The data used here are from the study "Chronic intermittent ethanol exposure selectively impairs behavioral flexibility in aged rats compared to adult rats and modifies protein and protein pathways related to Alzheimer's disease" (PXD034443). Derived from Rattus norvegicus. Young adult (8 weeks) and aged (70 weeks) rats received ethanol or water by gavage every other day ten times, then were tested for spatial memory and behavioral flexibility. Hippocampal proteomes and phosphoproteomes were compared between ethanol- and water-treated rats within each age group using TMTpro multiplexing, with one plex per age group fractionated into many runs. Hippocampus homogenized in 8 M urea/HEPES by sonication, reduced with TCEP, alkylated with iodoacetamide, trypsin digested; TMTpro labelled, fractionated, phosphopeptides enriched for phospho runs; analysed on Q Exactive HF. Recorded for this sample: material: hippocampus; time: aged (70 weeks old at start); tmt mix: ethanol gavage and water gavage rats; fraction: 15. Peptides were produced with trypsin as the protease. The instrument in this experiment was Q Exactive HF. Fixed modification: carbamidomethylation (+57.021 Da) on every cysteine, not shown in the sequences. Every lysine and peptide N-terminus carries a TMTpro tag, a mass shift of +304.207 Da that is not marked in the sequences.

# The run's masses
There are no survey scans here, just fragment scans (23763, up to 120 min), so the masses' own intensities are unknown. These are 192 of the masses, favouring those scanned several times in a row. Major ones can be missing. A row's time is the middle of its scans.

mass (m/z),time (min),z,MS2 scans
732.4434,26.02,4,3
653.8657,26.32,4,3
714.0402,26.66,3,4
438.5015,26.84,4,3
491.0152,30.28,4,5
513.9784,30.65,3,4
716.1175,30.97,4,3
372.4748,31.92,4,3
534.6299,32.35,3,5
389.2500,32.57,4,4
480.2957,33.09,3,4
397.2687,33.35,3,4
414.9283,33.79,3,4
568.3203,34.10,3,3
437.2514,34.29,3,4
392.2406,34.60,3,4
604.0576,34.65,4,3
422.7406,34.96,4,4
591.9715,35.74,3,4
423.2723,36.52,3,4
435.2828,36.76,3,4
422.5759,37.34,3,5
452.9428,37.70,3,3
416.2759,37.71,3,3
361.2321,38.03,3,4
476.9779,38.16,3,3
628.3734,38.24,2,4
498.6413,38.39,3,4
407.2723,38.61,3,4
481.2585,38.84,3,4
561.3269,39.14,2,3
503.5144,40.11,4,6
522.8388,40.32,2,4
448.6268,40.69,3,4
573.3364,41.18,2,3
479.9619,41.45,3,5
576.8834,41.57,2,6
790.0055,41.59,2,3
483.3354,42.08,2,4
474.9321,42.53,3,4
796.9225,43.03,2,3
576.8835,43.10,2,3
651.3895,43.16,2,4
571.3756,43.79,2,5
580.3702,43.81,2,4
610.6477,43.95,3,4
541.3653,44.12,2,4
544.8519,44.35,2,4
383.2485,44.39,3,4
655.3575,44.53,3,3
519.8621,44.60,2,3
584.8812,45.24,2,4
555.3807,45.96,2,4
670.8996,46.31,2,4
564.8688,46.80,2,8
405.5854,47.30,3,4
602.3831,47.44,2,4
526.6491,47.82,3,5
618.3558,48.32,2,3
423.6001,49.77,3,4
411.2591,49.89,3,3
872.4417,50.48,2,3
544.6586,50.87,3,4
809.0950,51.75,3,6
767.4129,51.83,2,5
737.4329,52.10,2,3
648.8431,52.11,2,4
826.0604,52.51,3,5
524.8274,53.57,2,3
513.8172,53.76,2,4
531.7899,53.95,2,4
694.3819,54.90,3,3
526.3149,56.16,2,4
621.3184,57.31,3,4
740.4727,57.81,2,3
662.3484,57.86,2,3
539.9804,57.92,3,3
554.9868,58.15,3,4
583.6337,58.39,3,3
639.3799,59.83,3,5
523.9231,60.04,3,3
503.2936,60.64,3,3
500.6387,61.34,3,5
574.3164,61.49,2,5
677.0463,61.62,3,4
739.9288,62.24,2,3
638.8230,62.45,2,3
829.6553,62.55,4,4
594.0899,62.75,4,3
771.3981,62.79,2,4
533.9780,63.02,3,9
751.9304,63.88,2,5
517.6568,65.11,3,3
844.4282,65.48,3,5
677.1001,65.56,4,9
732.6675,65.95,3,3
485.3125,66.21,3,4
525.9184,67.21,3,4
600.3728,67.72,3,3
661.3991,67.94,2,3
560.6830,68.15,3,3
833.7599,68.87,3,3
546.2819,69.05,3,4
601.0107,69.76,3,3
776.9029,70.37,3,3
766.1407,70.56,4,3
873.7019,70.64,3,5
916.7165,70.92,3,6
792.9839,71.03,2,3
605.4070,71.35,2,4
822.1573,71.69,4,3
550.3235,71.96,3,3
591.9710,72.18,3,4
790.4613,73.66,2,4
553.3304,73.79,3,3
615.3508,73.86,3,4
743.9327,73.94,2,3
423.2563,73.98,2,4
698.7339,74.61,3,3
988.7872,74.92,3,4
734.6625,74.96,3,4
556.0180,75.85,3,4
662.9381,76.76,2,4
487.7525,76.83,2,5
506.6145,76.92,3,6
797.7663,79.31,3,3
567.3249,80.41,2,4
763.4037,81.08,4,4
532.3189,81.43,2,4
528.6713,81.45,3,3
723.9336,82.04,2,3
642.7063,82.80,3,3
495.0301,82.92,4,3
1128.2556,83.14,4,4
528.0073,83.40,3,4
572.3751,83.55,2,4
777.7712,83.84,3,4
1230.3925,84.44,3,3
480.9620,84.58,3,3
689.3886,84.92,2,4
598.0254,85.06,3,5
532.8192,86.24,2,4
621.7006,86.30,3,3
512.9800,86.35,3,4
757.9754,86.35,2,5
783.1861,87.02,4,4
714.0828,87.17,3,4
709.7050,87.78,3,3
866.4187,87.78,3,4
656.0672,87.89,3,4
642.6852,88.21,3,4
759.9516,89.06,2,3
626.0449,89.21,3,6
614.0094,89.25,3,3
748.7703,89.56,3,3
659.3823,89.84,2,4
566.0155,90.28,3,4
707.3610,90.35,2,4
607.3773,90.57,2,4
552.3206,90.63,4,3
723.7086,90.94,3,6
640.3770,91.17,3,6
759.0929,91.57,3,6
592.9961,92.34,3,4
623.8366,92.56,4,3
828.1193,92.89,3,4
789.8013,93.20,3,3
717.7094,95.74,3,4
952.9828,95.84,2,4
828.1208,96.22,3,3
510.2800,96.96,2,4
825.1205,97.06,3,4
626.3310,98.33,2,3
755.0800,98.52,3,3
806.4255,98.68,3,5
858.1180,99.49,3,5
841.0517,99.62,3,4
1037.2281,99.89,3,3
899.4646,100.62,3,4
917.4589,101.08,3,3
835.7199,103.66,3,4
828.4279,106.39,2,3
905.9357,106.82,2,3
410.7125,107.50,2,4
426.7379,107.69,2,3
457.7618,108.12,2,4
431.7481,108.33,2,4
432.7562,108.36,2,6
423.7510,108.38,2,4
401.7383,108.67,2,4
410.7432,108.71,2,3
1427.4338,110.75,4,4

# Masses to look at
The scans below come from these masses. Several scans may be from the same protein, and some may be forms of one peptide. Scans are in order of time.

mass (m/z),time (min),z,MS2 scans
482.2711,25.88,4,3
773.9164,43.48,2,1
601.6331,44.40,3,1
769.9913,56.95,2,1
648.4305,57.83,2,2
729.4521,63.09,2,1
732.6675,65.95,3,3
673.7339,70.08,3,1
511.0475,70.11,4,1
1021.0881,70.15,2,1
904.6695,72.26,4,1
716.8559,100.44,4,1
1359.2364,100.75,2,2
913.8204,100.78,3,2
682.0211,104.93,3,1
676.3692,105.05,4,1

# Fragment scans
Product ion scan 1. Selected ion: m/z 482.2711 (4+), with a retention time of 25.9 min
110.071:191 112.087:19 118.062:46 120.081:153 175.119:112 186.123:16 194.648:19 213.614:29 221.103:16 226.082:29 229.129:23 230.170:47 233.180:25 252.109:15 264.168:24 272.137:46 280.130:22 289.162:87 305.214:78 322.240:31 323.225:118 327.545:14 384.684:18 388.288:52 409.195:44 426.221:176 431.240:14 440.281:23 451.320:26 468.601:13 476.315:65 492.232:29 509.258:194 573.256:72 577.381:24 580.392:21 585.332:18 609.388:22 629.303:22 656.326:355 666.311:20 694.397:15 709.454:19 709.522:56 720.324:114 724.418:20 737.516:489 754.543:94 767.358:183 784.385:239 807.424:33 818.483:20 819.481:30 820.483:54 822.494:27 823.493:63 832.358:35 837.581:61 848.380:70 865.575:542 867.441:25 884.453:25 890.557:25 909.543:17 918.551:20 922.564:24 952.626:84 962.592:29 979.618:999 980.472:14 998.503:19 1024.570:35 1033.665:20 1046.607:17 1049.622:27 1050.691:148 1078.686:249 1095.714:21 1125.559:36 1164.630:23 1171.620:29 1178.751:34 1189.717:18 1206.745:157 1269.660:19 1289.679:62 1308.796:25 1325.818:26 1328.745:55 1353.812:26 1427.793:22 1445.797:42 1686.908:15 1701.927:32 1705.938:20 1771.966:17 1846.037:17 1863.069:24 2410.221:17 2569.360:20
Peak annotations: b3 = 979.618, b2 = 865.575, b1 = 737.516, y5-CH4SO = 656.326, b4 = 1078.686, y6-CH4SO = 784.385, y4-CH4SO = 509.258, Imm-H = 110.071, y3 = 426.221, b5 = 1206.745, Imm-F = 120.081, a4 = 1050.691, y5 = 720.324, y1 = 175.119, y2 = 289.162, tag ion = 305.214, y4 = 573.256, y6 = 848.380, a2 = 837.581, a1 = 709.522, y2-NH3 = 272.137, y3-NH3 = 409.195, y9-CH4SO = 1125.559, a5 = 1178.751, y3^2+ = 213.614, b3-NH3 = 962.592, a6 = 1325.818, b6 = 1353.812, Imm-R-NH3 = 112.087, b5-NH3 = 1189.717, HN internal = 252.109
Hits:
- KQNVQFM(ox)HNR - firm
Protein: ubiquitinyl hydrolase 1 (Usp9x, A0A0G2K2C7)

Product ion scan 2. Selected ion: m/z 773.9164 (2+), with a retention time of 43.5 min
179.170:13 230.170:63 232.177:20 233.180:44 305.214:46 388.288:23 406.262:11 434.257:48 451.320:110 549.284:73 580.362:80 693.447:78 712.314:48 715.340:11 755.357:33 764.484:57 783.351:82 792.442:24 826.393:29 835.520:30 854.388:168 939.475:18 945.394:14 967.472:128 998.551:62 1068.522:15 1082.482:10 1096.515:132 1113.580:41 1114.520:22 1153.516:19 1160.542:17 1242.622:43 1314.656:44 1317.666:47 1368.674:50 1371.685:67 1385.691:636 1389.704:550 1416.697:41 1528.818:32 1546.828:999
Peak annotations: prec = 1546.828, b5 = 854.388, b7 = 1096.515, b6 = 967.472, y1 = 451.320, b4 = 783.351, y2 = 580.362, y3 = 693.447, b2 = 549.284, y6 = 998.551, y4 = 764.484, b1 = 434.257, b3 = 712.314, tag ion = 305.214, y7 = 1113.580, a4 = 755.357, y5 = 835.520, a5 = 826.393, a6 = 939.475, a7 = 1068.522, a1 = 406.262
Hits:
- EDM(diox)AALEK - good
Protein: Tubulin alpha-1B chain (Tuba1b, Q6P9V9) (or a close relative)

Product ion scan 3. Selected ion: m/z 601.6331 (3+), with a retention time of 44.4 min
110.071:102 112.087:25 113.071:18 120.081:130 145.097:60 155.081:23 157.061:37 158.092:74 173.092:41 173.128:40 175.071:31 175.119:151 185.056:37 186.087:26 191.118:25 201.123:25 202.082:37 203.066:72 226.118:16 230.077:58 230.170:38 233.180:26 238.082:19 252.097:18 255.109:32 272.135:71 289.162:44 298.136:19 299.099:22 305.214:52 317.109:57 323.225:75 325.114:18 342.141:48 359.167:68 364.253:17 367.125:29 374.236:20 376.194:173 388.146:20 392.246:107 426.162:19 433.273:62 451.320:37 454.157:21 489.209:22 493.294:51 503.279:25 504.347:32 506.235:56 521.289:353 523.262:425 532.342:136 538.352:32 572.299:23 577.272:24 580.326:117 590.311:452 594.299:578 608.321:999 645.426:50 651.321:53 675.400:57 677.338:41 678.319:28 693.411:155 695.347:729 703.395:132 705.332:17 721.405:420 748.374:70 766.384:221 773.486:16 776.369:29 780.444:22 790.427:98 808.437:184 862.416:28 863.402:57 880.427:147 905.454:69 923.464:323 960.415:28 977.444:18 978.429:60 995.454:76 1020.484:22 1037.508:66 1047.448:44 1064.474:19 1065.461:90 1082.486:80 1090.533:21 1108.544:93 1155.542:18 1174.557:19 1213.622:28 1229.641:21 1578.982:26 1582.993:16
Peak annotations: b3 = 608.321, y6 = 695.347, y5 = 594.299, b3-H2O = 590.311, y4 = 523.262, b4 = 721.405, b2 = 521.289, b6 = 923.464, y7 = 766.384, b5 = 808.437, y3 = 376.194, a4 = 693.411, y1 = 175.119, y8 = 880.427, b4-H2O = 703.395, Imm-F = 120.081, a3 = 580.326, b1 = 392.246, b5-H2O = 790.427, b8 = 1108.544, y10-NH3 = 1065.461, y10 = 1082.486, y9 = 995.454, y1-NH3 = 158.092, SD internal = 203.066, y2-NH3 = 272.135, y7-H2O = 748.374, b6-H2O = 905.454, y3-NH3 = 359.167, b7 = 1037.508, y9-NH3 = 978.429, AT-CO internal = 145.097, DN internal = 230.077, y8-NH3 = 863.402, SDN internal = 317.109, y4-NH3 = 506.235, tag ion = 305.214, a2 = 493.294, y2 = 289.162, AT internal = 173.092, y6-H2O = 677.338, SL-CO internal = 173.128, SN internal = 202.082, SD-H2O internal = 185.056, SD-CO internal = 175.071, y8-H2O = 862.416, y6-NH3 = 678.319, NA internal = 186.087, SL internal = 201.123, b2-H2O = 503.279, Imm-R-NH3 = 112.087, y5-NH3 = 577.272, AT-H2O internal = 155.081, b7-NH3 = 1020.484, SDN-H2O internal = 299.099, a5 = 780.444, b8-H2O = 1090.533, SDNA internal = 388.146, y10-H2O = 1064.474, y9-H2O = 977.444, a1 = 364.253
Hits:
- SESLSDNATAFSNR - firm
Protein: Vesicle-associated membrane protein 4 (Vamp4, A0ABK0M2V9)

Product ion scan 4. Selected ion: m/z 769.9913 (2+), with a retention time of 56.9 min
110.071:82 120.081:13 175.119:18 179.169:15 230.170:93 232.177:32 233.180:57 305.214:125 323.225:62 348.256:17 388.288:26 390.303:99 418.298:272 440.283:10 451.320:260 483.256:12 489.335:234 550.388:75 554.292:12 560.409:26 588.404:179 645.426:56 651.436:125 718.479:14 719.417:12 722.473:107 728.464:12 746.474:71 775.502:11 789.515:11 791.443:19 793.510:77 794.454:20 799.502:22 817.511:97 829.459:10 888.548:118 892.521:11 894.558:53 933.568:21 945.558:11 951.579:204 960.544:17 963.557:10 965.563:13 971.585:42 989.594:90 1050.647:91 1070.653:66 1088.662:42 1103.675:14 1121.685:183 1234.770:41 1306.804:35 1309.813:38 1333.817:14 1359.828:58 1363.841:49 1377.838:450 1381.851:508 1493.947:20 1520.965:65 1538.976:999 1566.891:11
Peak annotations: prec = 1538.976, b1 = 418.298, y1 = 451.320, b2 = 489.335, y7 = 951.579, y9 = 1121.685, b3 = 588.404, y3 = 651.436, tag ion = 305.214, b7 = 888.548, y4 = 722.473, a1 = 390.303, b6 = 817.511, y8 = 1050.647, b8 = 989.594, y5 = 793.510, y2 = 550.388, b5 = 746.474, b9-H2O = 1070.653, b4 = 645.426, y6 = 894.558, b9 = 1088.662, b8-H2O = 971.585, a3 = 560.409, b6-H2O = 799.502, y7-H2O = 933.568, a5 = 718.479, y9-H2O = 1103.675, b5-H2O = 728.464, y5-H2O = 775.502, a6 = 789.515
Hits:
- IAVGTAATVK - firm
Protein: G protein-coupled receptor kinase (Grk6, A0ABK0L927)

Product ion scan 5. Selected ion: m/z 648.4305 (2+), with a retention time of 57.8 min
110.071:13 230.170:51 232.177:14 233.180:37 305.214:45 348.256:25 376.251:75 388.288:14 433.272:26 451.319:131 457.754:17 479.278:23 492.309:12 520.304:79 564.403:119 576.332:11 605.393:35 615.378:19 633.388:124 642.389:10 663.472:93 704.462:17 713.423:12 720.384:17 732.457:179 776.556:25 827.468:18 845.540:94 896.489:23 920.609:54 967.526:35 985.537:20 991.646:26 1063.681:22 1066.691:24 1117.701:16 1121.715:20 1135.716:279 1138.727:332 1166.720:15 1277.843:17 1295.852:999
Peak annotations: prec = 1295.852, b5 = 732.457, y1 = 451.319, b4 = 633.388, y2 = 564.403, b6 = 845.540, y3 = 663.472, b3 = 520.304, b1 = 376.251, y6 = 920.609, tag ion = 305.214, a4 = 605.393, b2 = 433.272, y4 = 776.556, a1 = 348.256, b4-H2O = 615.378, a5 = 704.462, a3 = 492.309
Hits:
- AGSIVLK - firm
Protein: Actin-related protein 2/3 complex subunit 5 (Arpc5, Q4KLF8)

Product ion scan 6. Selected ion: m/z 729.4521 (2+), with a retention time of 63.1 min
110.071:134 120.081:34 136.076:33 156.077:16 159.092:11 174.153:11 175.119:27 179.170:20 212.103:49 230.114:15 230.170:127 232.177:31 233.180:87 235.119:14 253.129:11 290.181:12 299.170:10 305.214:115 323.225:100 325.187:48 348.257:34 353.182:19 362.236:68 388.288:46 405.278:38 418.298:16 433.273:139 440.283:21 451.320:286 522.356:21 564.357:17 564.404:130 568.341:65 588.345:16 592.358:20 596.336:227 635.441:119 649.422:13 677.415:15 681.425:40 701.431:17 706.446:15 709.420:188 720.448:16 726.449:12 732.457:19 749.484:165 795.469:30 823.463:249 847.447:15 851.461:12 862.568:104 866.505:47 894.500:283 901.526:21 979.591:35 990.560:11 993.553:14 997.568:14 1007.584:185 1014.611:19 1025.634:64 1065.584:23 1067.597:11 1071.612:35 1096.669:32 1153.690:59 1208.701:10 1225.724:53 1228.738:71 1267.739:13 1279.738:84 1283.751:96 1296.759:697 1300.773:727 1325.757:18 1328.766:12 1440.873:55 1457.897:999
Peak annotations: prec = 1457.897, y1 = 451.320, b6 = 894.500, b5 = 823.463, b3 = 596.336, b4 = 709.420, b7 = 1007.584, y4 = 749.484, b2 = 433.273, y2 = 564.404, y3 = 635.441, tag ion = 305.214, y5 = 862.568, b1 = 362.236, a3 = 568.341, y6 = 1025.634, a6 = 866.505, a4 = 681.425, a2 = 405.278, a7 = 979.591, Imm-Y = 136.076, y7 = 1096.669, a5 = 795.469, y4-NH3 = 732.457, prec-H2O^2+ = 720.448, b7-NH3 = 990.560, LNA internal = 299.170
Hits:
- GAYLNALK - firm
Protein: ubiquitinyl hydrolase 1 (Usp9x, A0A0G2K2C7)

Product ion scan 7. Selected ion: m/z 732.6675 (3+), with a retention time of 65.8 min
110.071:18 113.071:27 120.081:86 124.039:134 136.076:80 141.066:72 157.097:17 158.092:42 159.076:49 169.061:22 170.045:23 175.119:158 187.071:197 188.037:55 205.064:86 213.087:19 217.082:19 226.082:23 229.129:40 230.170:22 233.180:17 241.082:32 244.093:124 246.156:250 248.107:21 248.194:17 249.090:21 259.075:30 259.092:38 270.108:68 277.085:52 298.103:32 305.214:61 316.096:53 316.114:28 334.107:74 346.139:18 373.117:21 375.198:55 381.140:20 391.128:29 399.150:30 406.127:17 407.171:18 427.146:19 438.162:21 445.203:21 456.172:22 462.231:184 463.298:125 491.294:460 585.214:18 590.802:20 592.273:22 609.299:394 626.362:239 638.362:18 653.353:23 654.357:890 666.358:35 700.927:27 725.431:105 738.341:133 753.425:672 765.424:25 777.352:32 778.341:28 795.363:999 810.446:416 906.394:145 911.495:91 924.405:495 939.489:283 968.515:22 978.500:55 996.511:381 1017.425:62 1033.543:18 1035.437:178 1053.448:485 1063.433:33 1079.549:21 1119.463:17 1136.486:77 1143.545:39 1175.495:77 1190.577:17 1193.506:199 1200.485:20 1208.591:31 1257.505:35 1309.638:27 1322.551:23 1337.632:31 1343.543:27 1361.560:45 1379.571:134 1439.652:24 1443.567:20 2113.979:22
Peak annotations: y7 = 795.363, b2 = 654.357, b3 = 753.425, y8 = 924.405, y9 = 1053.448, b1 = 491.294, b4 = 810.446, y5 = 609.299, b6 = 996.511, b5 = 939.489, y2 = 246.156, a2 = 626.362, y11-CH4SO = 1193.506, GE internal = 187.071, y4 = 462.231, y9-H2O = 1035.437, y1 = 175.119, y8-H2O = 906.394, y13-CH4SO = 1379.571, y6 = 738.341, a1 = 463.298, GEG internal = 244.093, a3 = 725.431, a5 = 911.495, Imm-F = 120.081, GM(ox) internal = 205.064, Imm-Y = 136.076, y10-CH4SO = 1136.486, EGM(ox) internal = 334.107, tag ion = 305.214, y3 = 375.198, b6-H2O = 978.500, EGM(ox)-H2O internal = 316.096, M(ox)E internal = 277.085, GE-CO internal = 159.076, y1-NH3 = 158.092, y2-NH3 = 229.129, b7 = 1143.545, EE internal = 259.092, y11 = 1257.505, y7-H2O = 777.352, EEG-H2O internal = 298.103, EE-H2O internal = 241.082, b9-CH4SO = 1337.632, b8-CH4SO = 1208.591, M(ox)E-H2O internal = 259.075, GEGM(ox) internal = 391.128, EEG internal = 316.114, y7-NH3 = 778.341, y12-CH4SO = 1322.551, GEG-H2O internal = 226.082, a6 = 968.515, GE-H2O internal = 169.061, y5-NH3 = 592.273, M(ox)E-CO internal = 249.090, b7-CH4SO = 1079.549, y4-NH3 = 445.203, y10 = 1200.485, y13 = 1443.567, SE internal = 217.082, M(ox)EE internal = 406.127, VG internal = 157.097
Hits:
- WYVGEGM(ox)EEGEFSEAR - firm
Protein: Tubulin alpha-1B chain (Tuba1b, Q6P9V9) (or a close relative)

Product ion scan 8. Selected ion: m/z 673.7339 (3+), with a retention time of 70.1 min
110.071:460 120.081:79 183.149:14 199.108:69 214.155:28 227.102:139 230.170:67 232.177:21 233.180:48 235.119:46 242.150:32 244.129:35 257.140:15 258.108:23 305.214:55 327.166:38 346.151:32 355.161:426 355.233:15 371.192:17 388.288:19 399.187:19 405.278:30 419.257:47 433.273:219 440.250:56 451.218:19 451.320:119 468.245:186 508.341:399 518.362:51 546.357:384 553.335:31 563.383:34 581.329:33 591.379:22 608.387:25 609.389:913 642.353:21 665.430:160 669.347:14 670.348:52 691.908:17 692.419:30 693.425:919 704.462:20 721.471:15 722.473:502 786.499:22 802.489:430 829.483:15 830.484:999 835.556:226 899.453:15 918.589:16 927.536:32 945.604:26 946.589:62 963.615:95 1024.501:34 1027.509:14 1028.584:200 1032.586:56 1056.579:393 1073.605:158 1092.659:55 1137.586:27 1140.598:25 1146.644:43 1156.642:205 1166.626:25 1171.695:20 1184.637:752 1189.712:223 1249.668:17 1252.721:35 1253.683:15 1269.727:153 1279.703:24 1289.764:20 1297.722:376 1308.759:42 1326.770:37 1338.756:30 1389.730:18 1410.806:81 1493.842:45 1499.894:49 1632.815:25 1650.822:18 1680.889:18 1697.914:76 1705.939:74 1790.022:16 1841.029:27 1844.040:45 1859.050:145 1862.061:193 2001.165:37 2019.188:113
Peak annotations: b4 = 830.484, b3 = 693.425, y3 = 609.389, b7 = 1184.637, y4 = 722.473, Imm-H = 110.071, a4 = 802.489, PEQ internal = 355.161, y2 = 508.341, b6 = 1056.579, b2 = 546.357, b8 = 1297.722, y5 = 835.556, y8 = 1189.712, b1 = 433.273, a7 = 1156.642, a6 = 1028.584, PEQL internal = 468.245, a3 = 665.430, a8 = 1269.727, PE internal = 227.102, y1 = 451.320, prec = 2019.188, y6 = 963.615, b9 = 1410.806, Imm-F = 120.081, PE-CO internal = 199.108, y6-NH3 = 946.589, tag ion = 305.214, y7 = 1092.659, a2 = 518.362, HP internal = 235.119, b10-H2O = 1493.842, y9-H2O = 1308.759, y9 = 1326.770, PEQLI internal = 581.329, b5 = 927.536, QL internal = 242.150, a1 = 405.278, QL-CO internal = 214.155, y6-H2O = 945.604, b7-H2O = 1166.626, b8-H2O = 1279.703, EQ internal = 258.108, y3-H2O = 591.379, y8-H2O = 1171.695, y4-H2O = 704.462, EQL internal = 371.192, QLI internal = 355.233
Hits:
- QLFHPEQLITGK - firm
Protein: Tubulin alpha-1B chain (Tuba1b, Q6P9V9) (or a close relative)

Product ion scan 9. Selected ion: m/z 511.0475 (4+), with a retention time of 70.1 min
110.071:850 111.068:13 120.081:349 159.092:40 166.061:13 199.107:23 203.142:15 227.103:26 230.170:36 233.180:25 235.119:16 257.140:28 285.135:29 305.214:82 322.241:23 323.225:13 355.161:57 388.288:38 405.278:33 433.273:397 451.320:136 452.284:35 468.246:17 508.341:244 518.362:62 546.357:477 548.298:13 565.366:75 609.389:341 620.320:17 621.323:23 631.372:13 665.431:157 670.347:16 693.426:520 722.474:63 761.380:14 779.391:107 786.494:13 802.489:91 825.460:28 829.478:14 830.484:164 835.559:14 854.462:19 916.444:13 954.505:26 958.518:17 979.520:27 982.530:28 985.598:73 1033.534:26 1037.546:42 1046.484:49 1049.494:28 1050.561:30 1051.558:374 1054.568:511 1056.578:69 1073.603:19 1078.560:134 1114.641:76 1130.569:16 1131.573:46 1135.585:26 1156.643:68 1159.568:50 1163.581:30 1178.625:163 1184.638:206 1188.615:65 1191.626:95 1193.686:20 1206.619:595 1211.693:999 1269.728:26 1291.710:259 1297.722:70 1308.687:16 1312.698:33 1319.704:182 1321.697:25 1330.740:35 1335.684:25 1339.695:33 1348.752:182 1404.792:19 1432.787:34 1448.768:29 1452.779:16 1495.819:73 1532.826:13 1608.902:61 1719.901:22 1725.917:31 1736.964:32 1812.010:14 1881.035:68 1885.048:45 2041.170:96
Against scan 8, the neutral mass is about 21.98 Da heavier. Recurring here: that scan's b2, b3, b4, y1, y2, y3, y4 and y5. Shifted by that mass: scan 8's b6 to 1078.560, b7 to 1206.619, b8 to 1319.704, b9 to 1432.787, y7 to 1114.641.
Peak annotations: y8 = 1211.693, Imm-H = 110.071, b7 = 1206.619, b3 = 693.426, b2 = 546.357, b1 = 433.273, Imm-F = 120.081, y3 = 609.389, a8 = 1291.710, y2 = 508.341, b8 = 1319.704, y9 = 1348.752, b4 = 830.484, a7 = 1178.625, a3 = 665.431, y1 = 451.320, b6 = 1078.560, prec = 2041.170, a4 = 802.489, tag ion = 305.214, y7 = 1114.641, y10 = 1495.819, b7-H2O = 1188.615, y4 = 722.474, a2 = 518.362, y11 = 1608.902, y9-H2O = 1330.740, b9 = 1432.787, a1 = 405.278, a6 = 1050.561, FH internal = 285.135, FH-CO internal = 257.140, y8-H2O = 1193.686, a9 = 1404.792, HP internal = 235.119, y5 = 835.559
Hits:
- QLFHPEQLITGK and a sodium ion in place of a proton (+21.982 Da), position not fixed by the fragments - good
Protein: Tubulin alpha-1B chain (Tuba1b, Q6P9V9) (or a close relative)

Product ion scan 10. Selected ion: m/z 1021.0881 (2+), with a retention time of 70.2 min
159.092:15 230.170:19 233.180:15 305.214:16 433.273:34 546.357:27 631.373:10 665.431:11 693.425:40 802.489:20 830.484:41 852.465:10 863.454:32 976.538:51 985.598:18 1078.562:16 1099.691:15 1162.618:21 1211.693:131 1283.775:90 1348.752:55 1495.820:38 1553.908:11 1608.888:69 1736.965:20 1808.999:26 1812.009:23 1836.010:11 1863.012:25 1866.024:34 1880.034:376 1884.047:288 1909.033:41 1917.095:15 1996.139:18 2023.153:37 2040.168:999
Peak annotations: y8 = 1211.693, y9 = 1348.752, b4 = 830.484, b3 = 693.425, y10 = 1495.820, b1 = 433.273, b2 = 546.357, a4 = 802.489, tag ion = 305.214, b6 = 1078.562, a3 = 665.431
Hits:
- QLFHPEQLITGK with a sodium ion in place of a proton (+21.982 Da); the site is not settled - tentative
Protein: Tubulin alpha-1B chain (Tuba1b, Q6P9V9) (or a close relative), if the peptide is right

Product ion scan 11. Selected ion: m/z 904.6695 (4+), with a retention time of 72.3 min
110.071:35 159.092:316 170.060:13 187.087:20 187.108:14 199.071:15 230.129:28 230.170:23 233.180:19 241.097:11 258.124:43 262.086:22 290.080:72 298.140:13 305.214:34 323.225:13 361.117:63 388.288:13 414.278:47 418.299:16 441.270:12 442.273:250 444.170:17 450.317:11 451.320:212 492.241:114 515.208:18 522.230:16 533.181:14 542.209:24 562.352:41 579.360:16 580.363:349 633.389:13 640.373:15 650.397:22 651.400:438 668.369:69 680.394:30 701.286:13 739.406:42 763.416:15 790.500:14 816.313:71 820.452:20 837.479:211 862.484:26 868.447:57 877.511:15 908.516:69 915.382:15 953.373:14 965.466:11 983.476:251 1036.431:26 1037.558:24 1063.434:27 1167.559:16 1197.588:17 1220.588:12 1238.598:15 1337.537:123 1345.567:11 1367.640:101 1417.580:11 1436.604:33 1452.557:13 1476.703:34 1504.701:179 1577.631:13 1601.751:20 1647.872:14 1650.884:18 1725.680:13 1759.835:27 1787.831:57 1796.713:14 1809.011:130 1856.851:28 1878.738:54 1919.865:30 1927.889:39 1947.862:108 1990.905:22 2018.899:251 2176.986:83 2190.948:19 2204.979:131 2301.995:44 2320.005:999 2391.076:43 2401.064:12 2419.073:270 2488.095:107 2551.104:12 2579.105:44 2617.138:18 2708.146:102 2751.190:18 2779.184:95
Peak annotations: b17 = 2320.005, y3 = 651.400, y2 = 580.363, Imm-W = 159.092, b18 = 2419.073, b6 = 983.476, b15 = 2018.899, b1 = 442.273, y1 = 451.320, y4 = 837.479, b11 = 1504.701, b16 = 2204.979, b6^2+ = 492.241, b14 = 1947.862, b20 = 2708.146, b10 = 1367.640, b21 = 2779.184, a16 = 2176.986, CE internal = 290.080, PWCAWD internal = 816.313, y5 = 908.516, b3 = 668.369, CEA internal = 361.117, b5 = 868.447, b13 = 1787.831, a1 = 414.278, b19 = 2579.105, b17-H2O = 2301.995, AW internal = 258.124, a18 = 2391.076, b4 = 739.406, y2-H2O = 562.352, Imm-H = 110.071, tag ion = 305.214, a11 = 1476.703, a14 = 1919.865, AW-CO internal = 230.129, a13 = 1759.835, PEAED internal = 542.209, y6 = 1037.558, a15 = 1990.905, CE-CO internal = 262.086, y4-NH3 = 820.452, b12 = 1601.751, PWCA internal = 515.208, a21 = 2751.190, PWC internal = 444.170, y7 = 1197.588, b8 = 1167.559, PSAEH internal = 522.230, a3 = 640.373, b9 = 1238.598, CAWD internal = 533.181, PEA internal = 298.140, PWCAW internal = 701.286, y3-H2O = 633.389, a19 = 2551.104, b18-H2O = 2401.064, b9-H2O = 1220.588, b6-H2O = 965.466, b20-H2O^2+ = 1345.567
Hits:
- HPEAEDPSAEHPWCAWDVCEAWAEK - firm
Protein: Guanine nucleotide-binding protein-like 1 (Gnl1, Q6MG06)

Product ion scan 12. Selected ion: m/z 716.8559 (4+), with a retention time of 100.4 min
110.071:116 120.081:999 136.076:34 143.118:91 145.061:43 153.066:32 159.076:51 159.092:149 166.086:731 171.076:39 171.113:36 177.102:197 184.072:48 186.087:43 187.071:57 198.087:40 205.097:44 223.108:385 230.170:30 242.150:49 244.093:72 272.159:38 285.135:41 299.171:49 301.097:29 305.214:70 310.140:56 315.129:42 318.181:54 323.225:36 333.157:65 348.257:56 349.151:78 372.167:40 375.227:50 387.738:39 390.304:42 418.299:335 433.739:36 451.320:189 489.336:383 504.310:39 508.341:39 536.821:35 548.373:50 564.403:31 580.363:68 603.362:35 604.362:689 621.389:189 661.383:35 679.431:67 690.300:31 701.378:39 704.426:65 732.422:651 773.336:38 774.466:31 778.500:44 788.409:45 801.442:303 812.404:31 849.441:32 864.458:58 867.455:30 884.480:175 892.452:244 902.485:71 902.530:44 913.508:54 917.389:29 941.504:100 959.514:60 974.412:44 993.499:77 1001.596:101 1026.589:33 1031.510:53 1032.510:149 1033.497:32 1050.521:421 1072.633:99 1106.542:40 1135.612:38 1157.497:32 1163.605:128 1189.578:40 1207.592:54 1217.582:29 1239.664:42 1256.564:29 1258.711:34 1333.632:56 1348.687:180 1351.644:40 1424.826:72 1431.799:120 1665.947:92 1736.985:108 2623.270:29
Peak annotations: Imm-F = 120.081, y1 = 166.086, b3 = 604.362, b4 = 732.422, b7 = 1050.521, y2 = 223.108, b2 = 489.336, b1 = 418.299, b5 = 892.452, b10 = 1348.687, b7-H2O = 1032.510, b8 = 1163.605, Imm-H = 110.071, GL-CO internal = 143.118, y4-H2O = 349.151, b6 = 993.499, DQ internal = 244.093, tag ion = 305.214, a4 = 704.426, QGF internal = 333.157, a5 = 864.458, AD internal = 187.071, y3 = 310.140, GFL internal = 318.181, TG internal = 159.076, LQ internal = 242.150, GLQ internal = 299.171, y2-H2O = 205.097, GS internal = 145.061, QG internal = 186.087, a1 = 390.304, ADQ internal = 315.129, FH internal = 285.135, FHS internal = 372.167, y14-H2O = 1351.644, TGL internal = 272.159, a8 = 1135.612, GL internal = 171.113, y12 = 1157.497, b7-NH3 = 1033.497, y13 = 1256.564
Hits:
- LADQCTGLQGFLVFHSFGGGTGSGF - firm
Protein: Tubulin alpha-1B chain (Tuba1b, Q6P9V9) (or a close relative)

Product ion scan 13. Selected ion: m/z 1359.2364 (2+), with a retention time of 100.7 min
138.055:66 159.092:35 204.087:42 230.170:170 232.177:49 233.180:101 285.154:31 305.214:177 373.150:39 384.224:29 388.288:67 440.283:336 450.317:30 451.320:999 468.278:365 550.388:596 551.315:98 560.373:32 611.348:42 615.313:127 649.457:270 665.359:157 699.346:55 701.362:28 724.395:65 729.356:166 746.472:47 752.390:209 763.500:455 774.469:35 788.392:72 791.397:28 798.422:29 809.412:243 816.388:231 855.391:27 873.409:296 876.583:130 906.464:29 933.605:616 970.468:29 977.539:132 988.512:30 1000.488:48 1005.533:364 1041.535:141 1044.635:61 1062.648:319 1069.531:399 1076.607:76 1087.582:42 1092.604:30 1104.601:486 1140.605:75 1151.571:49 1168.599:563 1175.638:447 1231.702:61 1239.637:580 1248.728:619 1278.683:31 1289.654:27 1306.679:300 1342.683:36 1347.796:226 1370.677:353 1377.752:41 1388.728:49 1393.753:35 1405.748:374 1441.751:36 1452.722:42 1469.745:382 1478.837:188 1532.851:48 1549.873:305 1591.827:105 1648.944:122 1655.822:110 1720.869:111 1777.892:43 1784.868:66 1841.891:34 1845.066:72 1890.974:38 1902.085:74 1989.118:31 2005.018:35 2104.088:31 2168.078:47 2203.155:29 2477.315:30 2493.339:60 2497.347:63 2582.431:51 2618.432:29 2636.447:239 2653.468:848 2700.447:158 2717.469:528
Peak annotations: y1 = 451.320, y8 = 1248.728, y6 = 933.605, y2 = 550.388, b9 = 1239.637, b8 = 1168.599, prec = 2717.469, b8-CH4SO = 1104.601, y4 = 763.500, b9-CH4SO = 1175.638, b7 = 1069.531, b11 = 1469.745, b11-CH4SO = 1405.748, b1 = 468.278, b7-CH4SO = 1005.533, b10 = 1370.677, a1 = 440.283, y7 = 1062.648, y11 = 1549.873, b10-CH4SO = 1306.679, b5 = 873.409, y3 = 649.457, b5-CH4SO = 809.412, b4 = 816.388, y9 = 1347.796, b4-CH4SO = 752.390, y10 = 1478.837, tag ion = 305.214, b3 = 729.356, b3-CH4SO = 665.359, a7 = 1041.535, y5 = 876.583, b2 = 615.313, y12 = 1648.944, b13-CH4SO = 1720.869, b12 = 1655.822, b12-CH4SO = 1591.827, b2-CH4SO = 551.315, a8 = 1140.605, y15 = 1902.085, a4 = 788.392, y14 = 1845.066, b13 = 1784.868, y8-NH3 = 1231.702, y7-H2O = 1044.635, b8-NH3 = 1151.571, y11-NH3 = 1532.851, b17 = 2168.078, y4-NH3 = 746.472, b14-CH4SO = 1777.892, b11-NH3 = 1452.722, WEG internal = 373.150, b15-CH4SO = 1890.974, a10 = 1342.683, a11 = 1441.751, Imm-W = 159.092, b16-CH4SO = 2005.018, b14 = 1841.891, b17-CH4SO = 2104.088, GLN internal = 285.154, y16 = 1989.118, b18-CH4SO = 2203.155, GLNV internal = 384.224, b6 = 970.468, b6-CH4SO = 906.464, a3 = 701.362
Hits:
- YM(ox)NSGPVVAMVWEGLNVVK - firm
Protein: Nucleoside diphosphate kinase B (Nme2, P19804)

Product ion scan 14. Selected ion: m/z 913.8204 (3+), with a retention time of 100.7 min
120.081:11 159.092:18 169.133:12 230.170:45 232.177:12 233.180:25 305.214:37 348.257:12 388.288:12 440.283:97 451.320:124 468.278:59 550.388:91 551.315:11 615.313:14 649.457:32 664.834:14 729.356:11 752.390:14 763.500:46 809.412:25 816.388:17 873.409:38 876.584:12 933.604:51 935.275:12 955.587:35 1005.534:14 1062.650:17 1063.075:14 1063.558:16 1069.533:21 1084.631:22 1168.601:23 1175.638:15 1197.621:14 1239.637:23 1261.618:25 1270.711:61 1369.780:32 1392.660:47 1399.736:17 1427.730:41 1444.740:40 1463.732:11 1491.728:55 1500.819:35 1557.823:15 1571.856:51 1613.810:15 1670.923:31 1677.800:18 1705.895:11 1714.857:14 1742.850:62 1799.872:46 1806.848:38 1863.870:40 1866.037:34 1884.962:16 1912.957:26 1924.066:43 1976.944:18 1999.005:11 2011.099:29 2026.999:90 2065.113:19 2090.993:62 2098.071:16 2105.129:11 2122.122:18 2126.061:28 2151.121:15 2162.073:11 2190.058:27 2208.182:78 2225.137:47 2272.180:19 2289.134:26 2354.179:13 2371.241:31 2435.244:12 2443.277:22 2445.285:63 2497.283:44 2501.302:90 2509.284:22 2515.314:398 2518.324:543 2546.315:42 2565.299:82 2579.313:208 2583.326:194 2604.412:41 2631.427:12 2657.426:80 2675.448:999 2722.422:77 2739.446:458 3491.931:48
Relative to scan 13, this peptide measures about 21.98 Da heavier. Shared peaks include that scan's b8, b9, y1, y2, y3, y4, y5 and y6. Moved by the same mass: that scan's b13 to 1806.848, b14 to 1863.870, b17 to 2190.058, y7 to 1084.631, y8 to 1270.711.
Peak annotations: prec = 2739.446, y1 = 451.320, a1 = 440.283, y2 = 550.388, b16-CH4SO = 2026.999, y18-CH4SO = 2208.182, b16 = 2090.993, b13-CH4SO = 1742.850, y8 = 1270.711, b1 = 468.278, y6 = 933.604, y11 = 1571.856, b18-CH4SO = 2225.137, y4 = 763.500, b14-CH4SO = 1799.872, y15 = 1924.066, b14 = 1863.870, b5 = 873.409, b13 = 1806.848, tag ion = 305.214, y10 = 1500.819, y3 = 649.457, y9 = 1369.780, y12 = 1670.923, y16 = 2011.099, b17-CH4SO = 2126.061, b17 = 2190.058, b18 = 2289.134, b15-CH4SO = 1912.957, b5-CH4SO = 809.412, b8 = 1168.601, b9 = 1239.637, y7 = 1084.631, b7 = 1069.533, y18 = 2272.180, b15 = 1976.944, Imm-W = 159.092, b4 = 816.388, b9-CH4SO = 1175.638, b4-CH4SO = 752.390, b2 = 615.313, b7-CH4SO = 1005.534, y17^2+ = 1063.075, y5 = 876.584, b2-CH4SO = 551.315, a17 = 2162.073, b3 = 729.356
Hits:
- YM(ox)NSGPVVAMVWEGLNVVK with a sodium ion in place of a proton (+21.982 Da) (unlocalised) - good
Protein: Nucleoside diphosphate kinase B (Nme2, P19804)

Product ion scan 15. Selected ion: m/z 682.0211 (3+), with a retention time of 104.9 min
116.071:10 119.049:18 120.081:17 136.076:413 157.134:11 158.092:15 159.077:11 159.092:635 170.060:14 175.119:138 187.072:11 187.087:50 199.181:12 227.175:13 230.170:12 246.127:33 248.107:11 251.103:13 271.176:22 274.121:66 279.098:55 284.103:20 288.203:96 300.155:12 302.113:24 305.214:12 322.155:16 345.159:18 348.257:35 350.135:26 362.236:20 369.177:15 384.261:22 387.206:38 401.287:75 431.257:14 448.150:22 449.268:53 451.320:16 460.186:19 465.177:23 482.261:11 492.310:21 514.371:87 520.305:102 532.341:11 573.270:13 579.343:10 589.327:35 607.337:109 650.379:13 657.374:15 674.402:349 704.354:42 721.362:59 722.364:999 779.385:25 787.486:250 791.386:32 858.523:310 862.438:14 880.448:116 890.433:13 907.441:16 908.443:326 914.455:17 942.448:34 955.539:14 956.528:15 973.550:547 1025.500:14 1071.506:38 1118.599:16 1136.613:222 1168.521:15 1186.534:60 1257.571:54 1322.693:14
Peak annotations: b5 = 722.364, Imm-W = 159.092, y8 = 973.550, Imm-Y = 136.076, y5 = 674.402, b6 = 908.443, y7 = 858.523, y6 = 787.486, y9 = 1136.613, y1 = 175.119, a6 = 880.448, b4 = 607.337, b3 = 520.305, y2 = 288.203, y4 = 514.371, y3 = 401.287, LC internal = 274.121, b8 = 1186.534, YD internal = 279.098, b9 = 1257.571, b2 = 449.268, b5-H2O = 704.354, LCI internal = 387.206, b7 = 1071.506, b4-H2O = 589.327, LC-CO internal = 246.127, YDA internal = 350.135, DW internal = 302.113, DWY internal = 465.177, y2-NH3 = 271.176, y3-NH3 = 384.261, a3 = 492.310, b1 = 362.236, ASDW internal = 460.186, ALC internal = 345.159, y9-H2O = 1118.599, b8-H2O = 1168.521, y1-NH3 = 158.092, y8-NH3 = 956.528, y5-NH3 = 657.374, y10 = 1322.693, y8-H2O = 955.539, b2-H2O = 431.257, IL internal = 227.175, b6-H2O = 890.433, YD-CO internal = 251.103, DAL internal = 300.155, IL-CO internal = 199.181, tag ion = 305.214, SA internal = 159.077, DA internal = 187.072, a4 = 579.343
Hits:
- GSASDWYDALCILLR - firm
Protein: ubiquitinyl hydrolase 1 (Usp9x, A0A0G2K2C7)

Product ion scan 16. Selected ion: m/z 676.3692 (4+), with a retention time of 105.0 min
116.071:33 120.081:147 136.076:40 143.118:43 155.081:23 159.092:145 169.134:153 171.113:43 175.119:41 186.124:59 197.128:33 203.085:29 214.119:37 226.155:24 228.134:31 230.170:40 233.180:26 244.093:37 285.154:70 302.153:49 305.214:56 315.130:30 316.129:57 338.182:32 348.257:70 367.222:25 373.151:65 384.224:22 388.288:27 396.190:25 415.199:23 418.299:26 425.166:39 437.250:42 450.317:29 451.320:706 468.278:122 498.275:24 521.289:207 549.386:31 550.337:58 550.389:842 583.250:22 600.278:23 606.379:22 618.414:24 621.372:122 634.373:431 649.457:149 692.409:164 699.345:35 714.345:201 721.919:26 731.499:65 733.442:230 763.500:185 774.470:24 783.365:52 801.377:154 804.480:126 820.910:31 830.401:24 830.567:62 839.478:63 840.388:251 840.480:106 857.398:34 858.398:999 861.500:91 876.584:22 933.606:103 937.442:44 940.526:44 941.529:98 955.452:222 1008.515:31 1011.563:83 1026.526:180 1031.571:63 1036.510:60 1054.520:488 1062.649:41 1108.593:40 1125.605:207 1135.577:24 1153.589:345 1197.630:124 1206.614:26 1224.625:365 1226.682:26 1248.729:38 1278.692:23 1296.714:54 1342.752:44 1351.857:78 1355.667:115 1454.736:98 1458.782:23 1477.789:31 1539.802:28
Relative to scan 13, this peptide measures about 15.01 Da lighter. Shared peaks include that scan's y1, y2, y3, y4, y5, y6, y7 and y8. Moved by the same mass: that scan's b3 to 714.345, b4 to 801.377, b5 to 858.398, b6 to 955.452, b7 to 1054.520.
Peak annotations: b5 = 858.398, y2 = 550.389, y1 = 451.320, b7 = 1054.520, b9 = 1224.625, b8 = 1153.589, b5-H2O = 840.388, b6 = 955.452, b3 = 714.345, y4 = 763.500, a7 = 1026.526, b4 = 801.377, PV-CO internal = 169.134, y3 = 649.457, Imm-W = 159.092, b1 = 468.278, b10 = 1355.667, y6 = 933.606, b11 = 1454.736, GLN internal = 285.154, WEG internal = 373.151, b7-H2O = 1036.510, NV-CO internal = 186.124, WE internal = 316.129, tag ion = 305.214, b4-H2O = 783.365, VAM internal = 302.153, b6-H2O = 937.442, VA-CO internal = 143.118, VA internal = 171.113, y7 = 1062.649, Imm-Y = 136.076, y8 = 1248.729, NV internal = 214.119, PV internal = 197.128, LN internal = 228.134, AM internal = 203.085, b9-H2O = 1206.614, PVVAM internal = 498.275, a5 = 830.401, b8-H2O = 1135.577, VWE internal = 415.199, GP internal = 155.081, y5 = 876.584, GLNV internal = 384.224
Hits:
- YMN(deam)SGPVVAMVWEGLNVVK - firm
Protein: Nucleoside diphosphate kinase B (Nme2, P19804)

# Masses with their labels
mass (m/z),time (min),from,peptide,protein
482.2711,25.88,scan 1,KQNVQFM(ox)HNR,Usp9x
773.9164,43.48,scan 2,EDM(diox)AALEK,Tuba1b (or a close relative)
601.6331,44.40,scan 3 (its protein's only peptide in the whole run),SESLSDNATAFSNR,Vamp4 (rests on one peptide)
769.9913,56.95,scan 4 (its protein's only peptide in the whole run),IAVGTAATVK,Grk6 (rests on one peptide)
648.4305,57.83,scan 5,AGSIVLK,Arpc5
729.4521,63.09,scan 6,GAYLNALK,Usp9x
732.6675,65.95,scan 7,WYVGEGM(ox)EEGEFSEAR,Tuba1b (or a close relative)
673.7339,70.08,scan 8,QLFHPEQLITGK,Tuba1b (or a close relative)
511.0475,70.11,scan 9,"QLFHPEQLITGK and a sodium ion in place of a proton (+21.982 Da), position not fixed by the fragments",Tuba1b (or a close relative)
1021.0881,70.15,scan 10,QLFHPEQLITGK + a sodium ion in place of a proton (+21.982 Da) (site open) (only a guess),"Tuba1b (or a close relative), if the peptide is right"
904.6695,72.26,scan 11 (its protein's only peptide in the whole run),HPEAEDPSAEHPWCAWDVCEAWAEK,Gnl1 (rests on one peptide)
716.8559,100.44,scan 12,LADQCTGLQGFLVFHSFGGGTGSGF,Tuba1b (or a close relative)
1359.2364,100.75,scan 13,YM(ox)NSGPVVAMVWEGLNVVK,Nme2
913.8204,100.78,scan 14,"YM(ox)NSGPVVAMVWEGLNVVK plus a sodium ion in place of a proton (+21.982 Da), site not determined",Nme2
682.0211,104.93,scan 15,GSASDWYDALCILLR,Usp9x
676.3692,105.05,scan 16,YMN(deam)SGPVVAMVWEGLNVVK,Nme2

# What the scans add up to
- Scans 1, 6 and 15: 3 peptides of ubiquitinyl hydrolase 1 (Usp9x, A0A0G2K2C7). These scans cover residues 1151-1158, 1998-2007 and 2070-2084 of its 2559 residues.
- Scans 2, 7, 8, 9 and 12: 4 peptides of Tubulin alpha-1B chain (Tuba1b, Q6P9V9). These scans cover residues 85-96, 125-149 and 407-430 of its 451 residues. Each could also come from a close relative. Scan 10 may belong here too.